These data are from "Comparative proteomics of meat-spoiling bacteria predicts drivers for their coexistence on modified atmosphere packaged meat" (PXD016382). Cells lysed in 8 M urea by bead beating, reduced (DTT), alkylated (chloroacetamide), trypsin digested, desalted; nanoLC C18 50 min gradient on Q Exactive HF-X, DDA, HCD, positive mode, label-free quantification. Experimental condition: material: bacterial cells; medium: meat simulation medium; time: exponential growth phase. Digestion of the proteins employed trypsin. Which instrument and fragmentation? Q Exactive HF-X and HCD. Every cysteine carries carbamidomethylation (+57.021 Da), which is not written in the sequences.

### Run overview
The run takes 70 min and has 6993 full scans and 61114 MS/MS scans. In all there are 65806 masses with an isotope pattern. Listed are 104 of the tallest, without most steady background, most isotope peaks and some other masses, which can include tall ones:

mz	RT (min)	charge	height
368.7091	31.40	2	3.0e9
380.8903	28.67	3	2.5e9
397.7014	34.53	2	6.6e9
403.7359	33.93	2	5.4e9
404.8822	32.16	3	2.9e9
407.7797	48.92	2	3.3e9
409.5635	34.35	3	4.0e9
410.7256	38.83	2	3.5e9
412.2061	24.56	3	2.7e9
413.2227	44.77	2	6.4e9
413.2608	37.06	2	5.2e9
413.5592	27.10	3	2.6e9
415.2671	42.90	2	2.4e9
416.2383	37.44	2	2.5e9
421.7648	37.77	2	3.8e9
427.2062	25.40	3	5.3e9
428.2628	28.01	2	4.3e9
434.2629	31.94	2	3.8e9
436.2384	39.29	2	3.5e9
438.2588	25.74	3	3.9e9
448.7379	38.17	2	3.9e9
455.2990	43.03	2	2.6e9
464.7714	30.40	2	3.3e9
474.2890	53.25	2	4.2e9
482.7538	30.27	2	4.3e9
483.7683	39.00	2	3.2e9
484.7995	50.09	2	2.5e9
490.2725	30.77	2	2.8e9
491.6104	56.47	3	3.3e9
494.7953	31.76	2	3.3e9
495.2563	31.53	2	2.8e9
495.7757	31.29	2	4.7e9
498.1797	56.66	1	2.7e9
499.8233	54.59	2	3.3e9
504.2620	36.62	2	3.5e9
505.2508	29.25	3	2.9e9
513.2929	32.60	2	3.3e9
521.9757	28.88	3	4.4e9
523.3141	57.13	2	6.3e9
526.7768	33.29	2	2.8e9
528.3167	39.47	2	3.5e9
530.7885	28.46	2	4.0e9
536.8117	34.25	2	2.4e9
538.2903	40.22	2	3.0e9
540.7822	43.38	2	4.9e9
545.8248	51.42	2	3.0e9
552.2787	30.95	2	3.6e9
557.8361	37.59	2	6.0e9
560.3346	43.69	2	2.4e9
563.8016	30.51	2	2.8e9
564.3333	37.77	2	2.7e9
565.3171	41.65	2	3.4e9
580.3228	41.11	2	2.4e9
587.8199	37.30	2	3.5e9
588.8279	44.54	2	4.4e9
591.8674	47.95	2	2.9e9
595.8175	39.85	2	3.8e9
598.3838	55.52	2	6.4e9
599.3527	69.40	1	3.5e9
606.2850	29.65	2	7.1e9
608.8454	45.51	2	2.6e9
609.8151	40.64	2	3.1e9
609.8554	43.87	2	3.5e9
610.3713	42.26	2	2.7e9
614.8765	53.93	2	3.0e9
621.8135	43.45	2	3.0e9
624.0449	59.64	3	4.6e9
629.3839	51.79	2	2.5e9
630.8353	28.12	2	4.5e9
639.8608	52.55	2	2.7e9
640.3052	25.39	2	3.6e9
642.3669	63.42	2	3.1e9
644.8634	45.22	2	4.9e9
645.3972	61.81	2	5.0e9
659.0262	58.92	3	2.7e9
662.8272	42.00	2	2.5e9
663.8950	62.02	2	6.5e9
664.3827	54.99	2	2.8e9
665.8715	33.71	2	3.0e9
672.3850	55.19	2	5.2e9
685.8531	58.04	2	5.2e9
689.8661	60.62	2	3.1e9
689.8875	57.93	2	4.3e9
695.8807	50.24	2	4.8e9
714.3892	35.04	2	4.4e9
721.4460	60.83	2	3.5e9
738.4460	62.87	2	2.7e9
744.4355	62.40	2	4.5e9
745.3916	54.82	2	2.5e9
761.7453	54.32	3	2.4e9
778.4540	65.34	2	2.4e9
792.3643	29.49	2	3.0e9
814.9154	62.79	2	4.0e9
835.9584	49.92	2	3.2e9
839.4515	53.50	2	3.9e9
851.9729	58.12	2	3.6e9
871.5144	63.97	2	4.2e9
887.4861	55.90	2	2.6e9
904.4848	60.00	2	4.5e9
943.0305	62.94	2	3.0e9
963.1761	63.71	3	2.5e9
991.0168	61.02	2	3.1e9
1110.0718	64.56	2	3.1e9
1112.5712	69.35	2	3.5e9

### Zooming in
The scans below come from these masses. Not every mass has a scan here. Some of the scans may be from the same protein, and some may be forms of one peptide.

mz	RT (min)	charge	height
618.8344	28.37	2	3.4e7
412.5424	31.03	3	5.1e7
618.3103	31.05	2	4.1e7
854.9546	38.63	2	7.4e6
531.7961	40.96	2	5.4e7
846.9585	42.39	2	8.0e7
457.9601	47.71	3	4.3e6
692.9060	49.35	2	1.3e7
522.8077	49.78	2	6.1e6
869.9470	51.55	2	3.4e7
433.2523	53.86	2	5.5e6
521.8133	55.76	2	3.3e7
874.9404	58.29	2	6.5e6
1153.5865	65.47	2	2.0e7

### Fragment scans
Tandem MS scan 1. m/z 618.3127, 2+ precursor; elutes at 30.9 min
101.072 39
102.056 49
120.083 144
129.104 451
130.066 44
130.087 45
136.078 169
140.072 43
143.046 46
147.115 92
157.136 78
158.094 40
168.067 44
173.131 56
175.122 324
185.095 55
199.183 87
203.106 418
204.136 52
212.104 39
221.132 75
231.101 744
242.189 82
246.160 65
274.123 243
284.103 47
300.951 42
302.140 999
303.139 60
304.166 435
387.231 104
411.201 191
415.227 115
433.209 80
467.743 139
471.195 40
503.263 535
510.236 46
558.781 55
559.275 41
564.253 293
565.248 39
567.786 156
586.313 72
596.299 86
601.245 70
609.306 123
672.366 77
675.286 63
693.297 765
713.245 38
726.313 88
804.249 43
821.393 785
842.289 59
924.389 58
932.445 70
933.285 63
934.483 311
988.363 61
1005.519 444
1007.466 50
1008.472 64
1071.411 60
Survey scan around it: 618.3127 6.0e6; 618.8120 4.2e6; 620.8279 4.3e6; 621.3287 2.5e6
Fragment matches:
| m/z | ion |
|---|---|
| 102.06 | Imm-E |
| 158.09 | y1-NH3 |
| 175.12 | y1 |
| 203.11 | a2 |
| 231.10 | b2 |
| 242.19 | internal-LK |
| 302.14 | b3 |
| 304.17 | y2 |
| 387.23 | a4 |
| 411.20 | y6^2+ |
| 415.23 | b4 |
| 433.21 | y3 |
| 467.74 | y7^2+ |
| 503.26 | y8^2+ |
| 558.78 | y9-H2O^2+ |
| 559.28 | y9-NH3^2+ |
| 564.25 | y4 |
| 567.79 | y9^2+ |
| 609.31 | precursor-H2O^2+ |
| 672.37 | b6 |
| 675.29 | y5-H2O |
| 693.30 | y5 |
| 821.39 | y6 |
| 932.45 | b8 |
| 934.48 | y7 |
| 1005.52 | y8 |
Ranked matches: {"TEALKEMEER": "99%"}
Source protein: UPF0145 protein CKN69_01580 (CKN69_01580, A0A5F0N562)

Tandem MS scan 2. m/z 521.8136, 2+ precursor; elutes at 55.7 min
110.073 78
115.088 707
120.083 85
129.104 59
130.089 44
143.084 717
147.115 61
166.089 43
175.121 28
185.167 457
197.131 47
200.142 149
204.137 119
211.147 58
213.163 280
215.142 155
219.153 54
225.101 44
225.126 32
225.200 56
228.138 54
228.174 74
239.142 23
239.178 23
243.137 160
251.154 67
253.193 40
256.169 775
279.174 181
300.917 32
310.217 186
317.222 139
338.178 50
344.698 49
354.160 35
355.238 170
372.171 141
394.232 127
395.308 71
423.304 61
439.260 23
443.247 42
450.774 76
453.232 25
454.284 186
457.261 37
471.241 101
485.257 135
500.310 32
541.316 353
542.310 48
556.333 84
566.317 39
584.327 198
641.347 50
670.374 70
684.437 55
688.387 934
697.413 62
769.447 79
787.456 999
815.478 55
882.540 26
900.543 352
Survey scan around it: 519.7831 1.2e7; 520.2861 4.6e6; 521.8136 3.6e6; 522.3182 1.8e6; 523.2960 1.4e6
Fragment matches: nothing assigned
Ranked matches: unassigned

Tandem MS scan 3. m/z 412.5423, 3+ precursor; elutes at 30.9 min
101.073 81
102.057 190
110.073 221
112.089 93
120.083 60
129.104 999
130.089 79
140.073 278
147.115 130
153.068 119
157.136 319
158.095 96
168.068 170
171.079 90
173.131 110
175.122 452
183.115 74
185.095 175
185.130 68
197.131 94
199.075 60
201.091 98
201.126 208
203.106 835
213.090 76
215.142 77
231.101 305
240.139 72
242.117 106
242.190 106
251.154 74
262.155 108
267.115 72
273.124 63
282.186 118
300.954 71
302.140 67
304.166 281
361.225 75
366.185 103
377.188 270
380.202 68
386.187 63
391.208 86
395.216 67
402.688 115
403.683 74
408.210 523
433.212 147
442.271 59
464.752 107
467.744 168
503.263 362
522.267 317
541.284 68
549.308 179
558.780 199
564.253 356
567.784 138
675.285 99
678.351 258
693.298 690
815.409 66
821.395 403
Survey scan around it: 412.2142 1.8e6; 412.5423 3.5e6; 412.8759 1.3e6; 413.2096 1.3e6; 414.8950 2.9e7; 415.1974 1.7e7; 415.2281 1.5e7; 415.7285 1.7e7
Same neutral mass as scan 1, in a different charge state and at about the same time. Shared peaks include scan 1's y2, y3, y4, y5, y6, y7^2+, y8^2+ and y9^2+.
Fragment matches:
| m/z | ion |
|---|---|
| 102.06 | Imm-E |
| 112.09 | Imm-R-NH3 |
| 157.14 | internal-AL-CO |
| 158.10 | y1-NH3 |
| 175.12 | y1 |
| 185.13 | internal-AL |
| 201.09 | internal-EA |
| 203.11 | a2 |
| 213.09 | b2-H2O |
| 231.10 | b2 |
| 242.19 | internal-LK |
| 302.14 | b3 |
| 304.17 | y2 |
| 402.69 | y6-NH3^2+ |
| 433.21 | y3 |
| 442.27 | internal-EALK |
| 467.74 | y7^2+ |
| 503.26 | y8^2+ |
| 558.78 | y9-H2O^2+ |
| 564.25 | y4 |
| 567.78 | y9^2+ |
| 675.29 | y5-H2O |
| 693.30 | y5 |
| 821.40 | y6 |
Ranked matches: {"TEALKEMEER": "99%"}
Source protein: UPF0145 protein CKN69_01580 (CKN69_01580, A0A5F0N562)

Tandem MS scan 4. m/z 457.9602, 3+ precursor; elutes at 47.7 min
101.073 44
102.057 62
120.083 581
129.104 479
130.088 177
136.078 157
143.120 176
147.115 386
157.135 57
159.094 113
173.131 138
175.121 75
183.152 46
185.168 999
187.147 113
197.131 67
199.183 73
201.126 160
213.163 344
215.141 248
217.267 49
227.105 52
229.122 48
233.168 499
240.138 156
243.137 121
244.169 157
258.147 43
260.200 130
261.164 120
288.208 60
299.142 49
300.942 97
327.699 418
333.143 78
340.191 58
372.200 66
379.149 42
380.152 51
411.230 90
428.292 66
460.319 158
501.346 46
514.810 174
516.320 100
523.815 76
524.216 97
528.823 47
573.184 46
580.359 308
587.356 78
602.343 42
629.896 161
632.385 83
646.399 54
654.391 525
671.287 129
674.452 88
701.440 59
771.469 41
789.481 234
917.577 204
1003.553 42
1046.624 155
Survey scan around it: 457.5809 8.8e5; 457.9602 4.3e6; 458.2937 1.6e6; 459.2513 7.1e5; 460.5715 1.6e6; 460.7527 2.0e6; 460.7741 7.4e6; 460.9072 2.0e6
Fragment matches:
| m/z | ion |
|---|---|
| 102.06 | Imm-E |
| 129.10 | y1-H2O |
| 130.09 | y1-NH3 |
| 147.12 | y1 |
| 185.17 | a2 |
| 187.15 | y3^2+ |
| 213.16 | b2 |
| 260.20 | y2 |
| 460.32 | y4 |
| 514.81 | y9-H2O^2+ |
| 523.82 | y9^2+ |
| 580.36 | y10^2+ |
| 629.90 | y11^2+ |
| 674.45 | y6 |
| 771.47 | y7-H2O |
| 789.48 | y7 |
| 917.58 | y8 |
| 1046.62 | y9 |
Ranked matches: {"IVIEKDTISLIK": "99%"}
Source protein: Mga helix-turn-helix domain-containing protein (CKN69_03350, A0A7Z8D1X2)

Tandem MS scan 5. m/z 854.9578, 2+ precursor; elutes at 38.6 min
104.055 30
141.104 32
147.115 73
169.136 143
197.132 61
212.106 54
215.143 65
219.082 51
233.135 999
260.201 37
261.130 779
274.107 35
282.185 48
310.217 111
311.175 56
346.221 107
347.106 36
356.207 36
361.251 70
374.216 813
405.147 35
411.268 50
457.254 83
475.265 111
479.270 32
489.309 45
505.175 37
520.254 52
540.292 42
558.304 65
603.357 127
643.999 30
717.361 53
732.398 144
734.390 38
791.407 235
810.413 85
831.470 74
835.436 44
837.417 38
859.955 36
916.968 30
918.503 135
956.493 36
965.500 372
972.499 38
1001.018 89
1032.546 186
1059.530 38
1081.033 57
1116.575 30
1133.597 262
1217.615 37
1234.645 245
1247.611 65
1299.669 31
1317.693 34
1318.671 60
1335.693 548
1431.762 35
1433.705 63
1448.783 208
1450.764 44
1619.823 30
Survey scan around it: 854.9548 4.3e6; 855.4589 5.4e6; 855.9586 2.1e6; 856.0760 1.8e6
Fragment matches:
| m/z | ion |
|---|---|
| 104.06 | Imm-M |
| 147.12 | y1 |
| 197.13 | b2-CH4SO |
| 215.14 | internal-IT |
| 233.14 | a2 |
| 260.20 | y2 |
| 261.13 | b2 |
| 310.22 | b3-CH4SO |
| 346.22 | a3 |
| 356.21 | b3-H2O |
| 361.25 | y3 |
| 374.22 | b3 |
| 411.27 | b4-CH4SO |
| 457.25 | b4-H2O |
| 475.27 | b4 |
| 489.31 | y4 |
| 558.30 | b5-H2O |
| 603.36 | y5 |
| 732.40 | y6 |
| 791.41 | b7 |
| 831.47 | y7 |
| 918.50 | y8 |
| 1032.55 | y9 |
| 1116.58 | y10-NH3 |
| 1133.60 | y10 |
| 1217.62 | y11-NH3 |
| 1234.65 | y11 |
| 1317.69 | y12-H2O |
| 1318.67 | y12-NH3 |
| 1335.69 | y12 |
| 1431.76 | y13-NH3 |
| 1448.78 | y13 |
Ranked matches: {"M(ox)IITTTNSVENQTIK": "99%"}
Source protein: UPF0145 protein CKN69_01580 (CKN69_01580, A0A5F0N562)

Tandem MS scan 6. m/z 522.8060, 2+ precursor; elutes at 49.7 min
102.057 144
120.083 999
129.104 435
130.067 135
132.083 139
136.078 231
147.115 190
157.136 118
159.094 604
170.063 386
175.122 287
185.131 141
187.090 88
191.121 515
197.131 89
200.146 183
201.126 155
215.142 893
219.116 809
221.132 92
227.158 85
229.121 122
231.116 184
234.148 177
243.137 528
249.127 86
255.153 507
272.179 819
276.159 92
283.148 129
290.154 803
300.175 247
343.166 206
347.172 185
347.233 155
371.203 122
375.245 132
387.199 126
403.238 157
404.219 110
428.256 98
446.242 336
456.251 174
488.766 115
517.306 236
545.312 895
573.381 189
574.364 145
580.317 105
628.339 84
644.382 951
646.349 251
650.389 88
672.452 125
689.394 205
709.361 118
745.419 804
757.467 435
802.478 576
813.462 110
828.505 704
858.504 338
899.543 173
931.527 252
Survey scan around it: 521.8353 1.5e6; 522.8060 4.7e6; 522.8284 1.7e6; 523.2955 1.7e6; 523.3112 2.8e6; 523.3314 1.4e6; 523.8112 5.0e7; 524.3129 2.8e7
Fragment matches:
| m/z | ion |
|---|---|
| 102.06 | Imm-E |
| 129.10 | y1-H2O |
| 147.12 | y1 |
| 215.14 | a2 |
| 234.15 | y2 |
| 243.14 | b2 |
| 347.23 | y3 |
| 574.36 | y5 |
| 689.39 | y6 |
| 802.48 | y7 |
| 931.53 | y8 |
Ranked matches: {"LELDNIISK": "99%"}
Source protein: Amidohydrolase family protein (MX635_01810, A0AAW8R653)
Further peaks fit a co-eluting peptide: WLVELQEK [z=2] - y2 276.16, b2 300.18, y3 404.22, y4 517.31, y5 646.35, y6 745.42, y7 858.50

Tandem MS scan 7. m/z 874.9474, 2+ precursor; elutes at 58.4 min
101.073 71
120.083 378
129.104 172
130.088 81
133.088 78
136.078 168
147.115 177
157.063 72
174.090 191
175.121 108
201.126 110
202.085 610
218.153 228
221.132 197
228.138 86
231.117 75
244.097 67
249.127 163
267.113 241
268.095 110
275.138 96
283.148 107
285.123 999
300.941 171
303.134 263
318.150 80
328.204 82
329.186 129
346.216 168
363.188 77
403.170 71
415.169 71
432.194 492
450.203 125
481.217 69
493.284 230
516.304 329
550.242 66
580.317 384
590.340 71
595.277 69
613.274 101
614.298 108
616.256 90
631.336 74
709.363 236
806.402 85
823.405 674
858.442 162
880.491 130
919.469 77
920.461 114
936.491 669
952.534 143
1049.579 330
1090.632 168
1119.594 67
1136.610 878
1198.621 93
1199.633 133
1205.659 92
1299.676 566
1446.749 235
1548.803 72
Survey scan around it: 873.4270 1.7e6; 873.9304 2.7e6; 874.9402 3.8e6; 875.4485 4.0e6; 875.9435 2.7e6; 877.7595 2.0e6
Fragment matches:
| m/z | ion |
|---|---|
| 101.07 | Imm-Q |
| 120.08 | Imm-F |
| 129.10 | y1-H2O |
| 130.09 | y1-NH3 |
| 136.08 | Imm-Y |
| 147.12 | y1 |
| 174.09 | a2 |
| 201.13 | y2-NH3 |
| 202.09 | b2 |
| 218.15 | y2 |
| 221.13 | internal-TF-CO |
| 228.14 | internal-LN |
| 231.12 | internal-TF-H2O |
| 244.10 | internal-NE |
| 249.13 | internal-TF |
| 275.14 | a3 |
| 285.12 | b3-H2O |
| 303.13 | b3 |
| 328.20 | y3-H2O |
| 329.19 | y3-NH3 |
| 346.22 | y3 |
| 432.19 | b4-H2O |
| 450.20 | b4 |
| 493.28 | y4 |
| 580.32 | y5 |
| 613.27 | b5 |
| 709.36 | y6 |
| 823.41 | y7 |
| 919.47 | y8-NH3 |
| 936.49 | y8 |
| 1049.58 | y9 |
| 1119.59 | y10-NH3 |
| 1136.61 | y10 |
| 1299.68 | y11 |
| 1446.75 | y12 |
Ranked matches: {"NSTFYSLLNESFQAK": "90%"}
Source protein: Mga helix-turn-helix domain-containing protein (CKN69_03350, A0A7Z8D1X2)

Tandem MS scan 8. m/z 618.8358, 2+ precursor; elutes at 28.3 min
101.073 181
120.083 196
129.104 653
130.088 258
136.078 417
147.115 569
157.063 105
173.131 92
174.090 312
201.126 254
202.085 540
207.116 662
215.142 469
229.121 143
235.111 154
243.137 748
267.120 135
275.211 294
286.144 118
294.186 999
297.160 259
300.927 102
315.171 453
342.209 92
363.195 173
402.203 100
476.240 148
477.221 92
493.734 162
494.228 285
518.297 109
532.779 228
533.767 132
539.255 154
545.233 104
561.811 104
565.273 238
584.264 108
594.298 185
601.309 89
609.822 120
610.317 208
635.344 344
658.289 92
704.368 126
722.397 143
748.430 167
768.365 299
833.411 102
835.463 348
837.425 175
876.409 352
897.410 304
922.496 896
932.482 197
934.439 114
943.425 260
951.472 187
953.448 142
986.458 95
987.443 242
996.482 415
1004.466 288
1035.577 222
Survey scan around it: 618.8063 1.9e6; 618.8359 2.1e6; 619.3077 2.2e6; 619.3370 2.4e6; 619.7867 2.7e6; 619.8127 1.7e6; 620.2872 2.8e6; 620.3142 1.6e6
Fragment matches:
| m/z | ion |
|---|---|
| 129.10 | y1-H2O |
| 130.09 | y1-NH3 |
| 147.12 | y1 |
| 174.09 | a2 |
| 202.09 | b2 |
| 275.21 | y2 |
| 297.16 | b3-H2O |
| 315.17 | b3 |
| 402.20 | b4 |
| 518.30 | y10^2+ |
| 561.81 | y11^2+ |
| 609.82 | precursor-H2O^2+ |
| 610.32 | precursor-NH3^2+ |
| 635.34 | y6 |
| 748.43 | y7 |
| 835.46 | y8 |
| 922.50 | y9 |
| 1035.58 | y10 |
Ranked matches: {"NSLSSISSADKK": "99%"}
Source protein: Mga helix-turn-helix domain-containing protein (CKN69_03350, A0A7Z8D1X2)
Further peaks fit a co-eluting peptide: GDINDKANDFK [z=2] - b3 286.14, y2 294.19, y5 594.30, y6 722.40, y7 837.43, b9 943.43, y8 951.47

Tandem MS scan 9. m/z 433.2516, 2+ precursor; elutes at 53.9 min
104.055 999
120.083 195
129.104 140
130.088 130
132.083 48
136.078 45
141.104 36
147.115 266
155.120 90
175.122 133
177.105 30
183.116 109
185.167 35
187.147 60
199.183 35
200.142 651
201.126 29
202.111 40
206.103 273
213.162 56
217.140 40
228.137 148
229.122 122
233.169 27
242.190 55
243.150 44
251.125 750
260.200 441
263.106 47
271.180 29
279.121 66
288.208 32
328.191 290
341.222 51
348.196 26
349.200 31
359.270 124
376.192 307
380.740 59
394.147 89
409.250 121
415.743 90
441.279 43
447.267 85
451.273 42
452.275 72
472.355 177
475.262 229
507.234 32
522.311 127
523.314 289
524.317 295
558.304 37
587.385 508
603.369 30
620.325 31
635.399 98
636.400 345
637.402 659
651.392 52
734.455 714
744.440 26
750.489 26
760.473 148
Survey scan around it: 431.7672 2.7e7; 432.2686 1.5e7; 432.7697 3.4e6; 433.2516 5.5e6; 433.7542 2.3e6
Fragment matches:
| m/z | ion |
|---|---|
| 104.06 | Imm-M |
| 120.08 | Imm-F |
| 129.10 | y1-H2O |
| 130.09 | y1-NH3 |
| 147.12 | y1 |
| 185.17 | internal-LV-CO |
| 201.13 | internal-DL-CO |
| 213.16 | internal-LV |
| 229.12 | internal-DL |
| 242.19 | y2-H2O |
| 251.13 | a2 |
| 260.20 | y2 |
| 263.11 | internal-FD |
| 279.12 | b2 |
| 328.19 | internal-DLV |
| 359.27 | y3 |
| 376.19 | internal-FDL |
| 394.15 | b3 |
| 441.28 | internal-DLVI |
| 472.36 | y4 |
| 475.26 | internal-FDLV |
| 507.23 | b4 |
| 587.39 | y5 |
| 734.46 | y6 |
Ranked matches: {"MFDLVIK": "99%"}
Source protein: Amidohydrolase family protein (MX635_01810, A0AAW8R653)
Further peaks fit a co-eluting peptide: NLLAYLR [z=2] - y1 175.12, b2 228.14, y2 288.21, b3 341.22, y3 451.27, y4 522.31, y5 635.40

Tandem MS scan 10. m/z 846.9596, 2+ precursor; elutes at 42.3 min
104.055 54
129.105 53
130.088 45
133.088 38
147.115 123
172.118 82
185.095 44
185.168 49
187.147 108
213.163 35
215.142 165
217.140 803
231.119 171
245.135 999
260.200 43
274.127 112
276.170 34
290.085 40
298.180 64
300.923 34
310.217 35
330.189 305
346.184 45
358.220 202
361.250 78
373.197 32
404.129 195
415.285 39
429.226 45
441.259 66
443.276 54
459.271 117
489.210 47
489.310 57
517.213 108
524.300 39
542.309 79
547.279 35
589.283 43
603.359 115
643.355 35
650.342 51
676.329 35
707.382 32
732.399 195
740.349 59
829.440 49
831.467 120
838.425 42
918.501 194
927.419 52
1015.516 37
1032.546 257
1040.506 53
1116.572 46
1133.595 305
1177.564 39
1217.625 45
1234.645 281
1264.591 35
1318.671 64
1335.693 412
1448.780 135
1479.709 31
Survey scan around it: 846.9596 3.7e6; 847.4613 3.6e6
Relative to scan 5, this peptide measures about 16.00 Da lighter. Shared peaks include scan 5's y6, y7, y8, y9, y10, y11, y12 and y13. Moved by the same mass: scan 5's b2 to 245.14, b3 to 358.22, b4 to 459.27.
Fragment matches:
| m/z | ion |
|---|---|
| 104.06 | Imm-M |
| 129.11 | y1-H2O |
| 130.09 | y1-NH3 |
| 147.12 | y1 |
| 187.15 | internal-IT-CO |
| 215.14 | internal-IT |
| 217.14 | a2 |
| 245.14 | b2 |
| 260.20 | y2 |
| 358.22 | b3 |
| 361.25 | y3 |
| 441.26 | b4-H2O |
| 459.27 | b4 |
| 489.31 | y4 |
| 542.31 | b5-H2O |
| 603.36 | y5 |
| 643.36 | b6-H2O |
| 732.40 | y6 |
| 831.47 | y7 |
| 918.50 | y8 |
| 1015.52 | y9-NH3 |
| 1032.55 | y9 |
| 1116.57 | y10-NH3 |
| 1133.60 | y10 |
| 1217.63 | y11-NH3 |
| 1234.65 | y11 |
| 1318.67 | y12-NH3 |
| 1335.69 | y12 |
| 1448.78 | y13 |
Ranked matches: {"MIITTTNSVENQTIK": "99%"}
Source protein: UPF0145 protein CKN69_01580 (CKN69_01580, A0A5F0N562)

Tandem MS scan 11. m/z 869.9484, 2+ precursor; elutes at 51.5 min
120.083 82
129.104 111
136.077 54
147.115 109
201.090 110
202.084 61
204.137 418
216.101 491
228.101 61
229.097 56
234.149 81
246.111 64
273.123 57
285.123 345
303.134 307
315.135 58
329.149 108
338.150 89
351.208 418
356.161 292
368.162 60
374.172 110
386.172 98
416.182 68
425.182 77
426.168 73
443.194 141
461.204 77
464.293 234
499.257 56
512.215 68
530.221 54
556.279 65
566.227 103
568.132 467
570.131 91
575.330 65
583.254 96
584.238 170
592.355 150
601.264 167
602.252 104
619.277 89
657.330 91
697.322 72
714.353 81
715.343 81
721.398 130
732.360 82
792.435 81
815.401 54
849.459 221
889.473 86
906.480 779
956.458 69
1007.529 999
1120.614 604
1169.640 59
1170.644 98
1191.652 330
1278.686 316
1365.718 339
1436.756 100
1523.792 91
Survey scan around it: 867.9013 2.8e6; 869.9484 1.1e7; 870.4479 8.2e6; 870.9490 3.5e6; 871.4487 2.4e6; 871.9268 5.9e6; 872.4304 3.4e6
Fragment matches:
| m/z | ion |
|---|---|
| 120.08 | Imm-F |
| 129.10 | y1-H2O |
| 147.12 | y1 |
| 201.09 | internal-AE |
| 202.08 | internal-NS |
| 204.14 | y2 |
| 216.10 | b2 |
| 228.10 | internal-SAS-H2O |
| 246.11 | internal-SAS |
| 273.12 | internal-NSA |
| 285.12 | b3-H2O |
| 303.13 | b3 |
| 315.14 | internal-GGAE |
| 329.15 | internal-AEQ |
| 351.21 | y3 |
| 356.16 | b4-H2O |
| 374.17 | b4 |
| 386.17 | internal-GAEQ |
| 443.19 | b5-H2O |
| 461.20 | b5 |
| 464.29 | y4 |
| 575.33 | y5-NH3 |
| 592.36 | y5 |
| 601.26 | b7-H2O |
| 602.25 | b7-NH3 |
| 619.28 | b7 |
| 714.35 | b8-H2O |
| 721.40 | y6 |
| 732.36 | b8 |
| 792.44 | y7 |
| 815.40 | b9-H2O |
| 849.46 | y8 |
| 906.48 | y9 |
| 1007.53 | y10 |
| 1120.61 | y11 |
| 1191.65 | y12 |
| 1278.69 | y13 |
| 1365.72 | y14 |
| 1436.76 | y15 |
| 1523.79 | y16 |
Ranked matches: {"TNSASSALTGGAEQLFGK": "99%"}
Source protein: Protein-export membrane protein SecG (secG, A0A2R7ZYT2)

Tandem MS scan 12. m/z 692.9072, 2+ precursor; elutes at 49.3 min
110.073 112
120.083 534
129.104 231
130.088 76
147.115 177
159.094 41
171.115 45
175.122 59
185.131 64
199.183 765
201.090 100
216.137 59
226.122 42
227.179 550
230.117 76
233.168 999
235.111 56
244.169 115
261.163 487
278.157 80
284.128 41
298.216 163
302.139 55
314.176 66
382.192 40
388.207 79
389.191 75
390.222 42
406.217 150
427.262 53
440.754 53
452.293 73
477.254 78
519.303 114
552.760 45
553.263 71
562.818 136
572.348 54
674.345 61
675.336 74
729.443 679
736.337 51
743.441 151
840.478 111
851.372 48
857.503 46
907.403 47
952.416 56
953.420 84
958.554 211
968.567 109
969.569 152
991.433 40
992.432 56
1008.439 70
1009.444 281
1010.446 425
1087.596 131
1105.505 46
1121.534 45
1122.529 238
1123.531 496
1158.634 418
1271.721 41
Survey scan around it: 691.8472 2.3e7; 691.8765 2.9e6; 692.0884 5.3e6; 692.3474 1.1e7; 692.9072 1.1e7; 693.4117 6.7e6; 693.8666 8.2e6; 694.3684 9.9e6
Fragment matches:
| m/z | ion |
|---|---|
| 129.10 | y1-H2O |
| 130.09 | y1-NH3 |
| 147.12 | y1 |
| 199.18 | a2 |
| 227.18 | b2 |
| 278.16 | y2 |
| 284.13 | internal-AET-H2O |
| 298.22 | b3 |
| 302.14 | internal-AET |
| 314.18 | internal-LAE |
| 388.21 | y3-H2O |
| 389.19 | y3-NH3 |
| 406.22 | y3 |
| 427.26 | b4 |
| 452.29 | internal-QPLI |
| 519.30 | y4 |
| 729.44 | y6 |
| 840.48 | y7-NH3 |
| 857.50 | y7 |
| 958.55 | y8 |
| 1087.60 | y9 |
| 1158.63 | y10 |
| 1271.72 | y11 |
Ranked matches: {"ILAETQPLIQMK": "99%"}
Source protein: Mga helix-turn-helix domain-containing protein (CKN69_03350, A0A7Z8D1X2)

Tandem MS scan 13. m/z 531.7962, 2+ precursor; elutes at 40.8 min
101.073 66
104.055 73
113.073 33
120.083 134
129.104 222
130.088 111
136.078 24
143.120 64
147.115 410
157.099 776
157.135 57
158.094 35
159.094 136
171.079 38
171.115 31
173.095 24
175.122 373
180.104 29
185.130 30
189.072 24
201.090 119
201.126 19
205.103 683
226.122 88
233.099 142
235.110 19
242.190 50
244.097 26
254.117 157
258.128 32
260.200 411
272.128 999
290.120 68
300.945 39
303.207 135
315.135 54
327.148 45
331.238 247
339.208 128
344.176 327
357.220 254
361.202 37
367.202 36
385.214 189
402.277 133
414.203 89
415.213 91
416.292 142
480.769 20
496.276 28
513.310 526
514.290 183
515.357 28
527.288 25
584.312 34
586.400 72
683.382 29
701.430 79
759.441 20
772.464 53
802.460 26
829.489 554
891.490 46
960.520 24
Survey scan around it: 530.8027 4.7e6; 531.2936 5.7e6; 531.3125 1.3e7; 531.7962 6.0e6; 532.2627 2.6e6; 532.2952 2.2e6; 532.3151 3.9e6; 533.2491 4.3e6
Fragment matches:
| m/z | ion |
|---|---|
| 104.06 | Imm-M |
| 129.10 | y1-H2O |
| 130.09 | y1-NH3 |
| 147.12 | y1 |
| 205.10 | a2 |
| 233.10 | b2 |
| 244.10 | internal-GAD |
| 290.12 | b3 |
| 303.21 | y3 |
| 315.14 | internal-GADA |
| 416.29 | y4 |
| 480.77 | y10^2+ |
| 515.36 | y5 |
| 586.40 | y6 |
| 701.43 | y7 |
| 772.46 | y8 |
| 829.49 | y9 |
| 960.52 | y10 |
Ranked matches: {"TMGADAVIGVK isolated at M+1": "99%"}
Source protein: UPF0145 protein CKN69_01580 (CKN69_01580, A0A5F0N562)

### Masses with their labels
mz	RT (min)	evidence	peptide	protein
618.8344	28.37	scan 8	NSLSSISSADKK	Mga helix-turn-helix domain-containing protein (A0A7Z8D1X2)
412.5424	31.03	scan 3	TEALKEMEER	UPF0145 protein CKN69_01580 (A0A5F0N562)
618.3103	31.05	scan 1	TEALKEMEER	UPF0145 protein CKN69_01580 (A0A5F0N562)
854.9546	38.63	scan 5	M(ox)IITTTNSVENQTIK	UPF0145 protein CKN69_01580 (A0A5F0N562)
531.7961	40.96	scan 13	TMGADAVIGVK isolated at M+1	UPF0145 protein CKN69_01580 (A0A5F0N562)
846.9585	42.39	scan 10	MIITTTNSVENQTIK	UPF0145 protein CKN69_01580 (A0A5F0N562)
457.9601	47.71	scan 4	IVIEKDTISLIK	Mga helix-turn-helix domain-containing protein (A0A7Z8D1X2)
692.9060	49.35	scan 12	ILAETQPLIQMK	Mga helix-turn-helix domain-containing protein (A0A7Z8D1X2)
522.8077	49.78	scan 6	LELDNIISK	Amidohydrolase family protein (A0AAW8R653)
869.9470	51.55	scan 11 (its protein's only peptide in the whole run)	TNSASSALTGGAEQLFGK	secG (rests on one peptide)
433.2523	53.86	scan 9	MFDLVIK	Amidohydrolase family protein (A0AAW8R653)
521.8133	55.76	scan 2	unassigned	-
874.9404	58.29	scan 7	NSTFYSLLNESFQAK	Mga helix-turn-helix domain-containing protein (A0A7Z8D1X2)
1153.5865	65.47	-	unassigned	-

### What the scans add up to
- Scans 1, 3, 5, 10 and 13: 3 peptides of UPF0145 protein CKN69_01580 (CKN69_01580, A0A5F0N562). These scans cover residues 1-15, 59-68 and 71-81 of its 106 residues.
- Scans 4, 7, 8 and 12: 4 peptides of Mga helix-turn-helix domain-containing protein (CKN69_03350, A0A7Z8D1X2). These scans cover residues 61-72, 88-102 and 272-295 of its 307 residues.
- Scans 6 and 9: 2 peptides of Amidohydrolase family protein (MX635_01810, A0AAW8R653). These scans cover residues 1-7 and 249-257 of its 408 residues.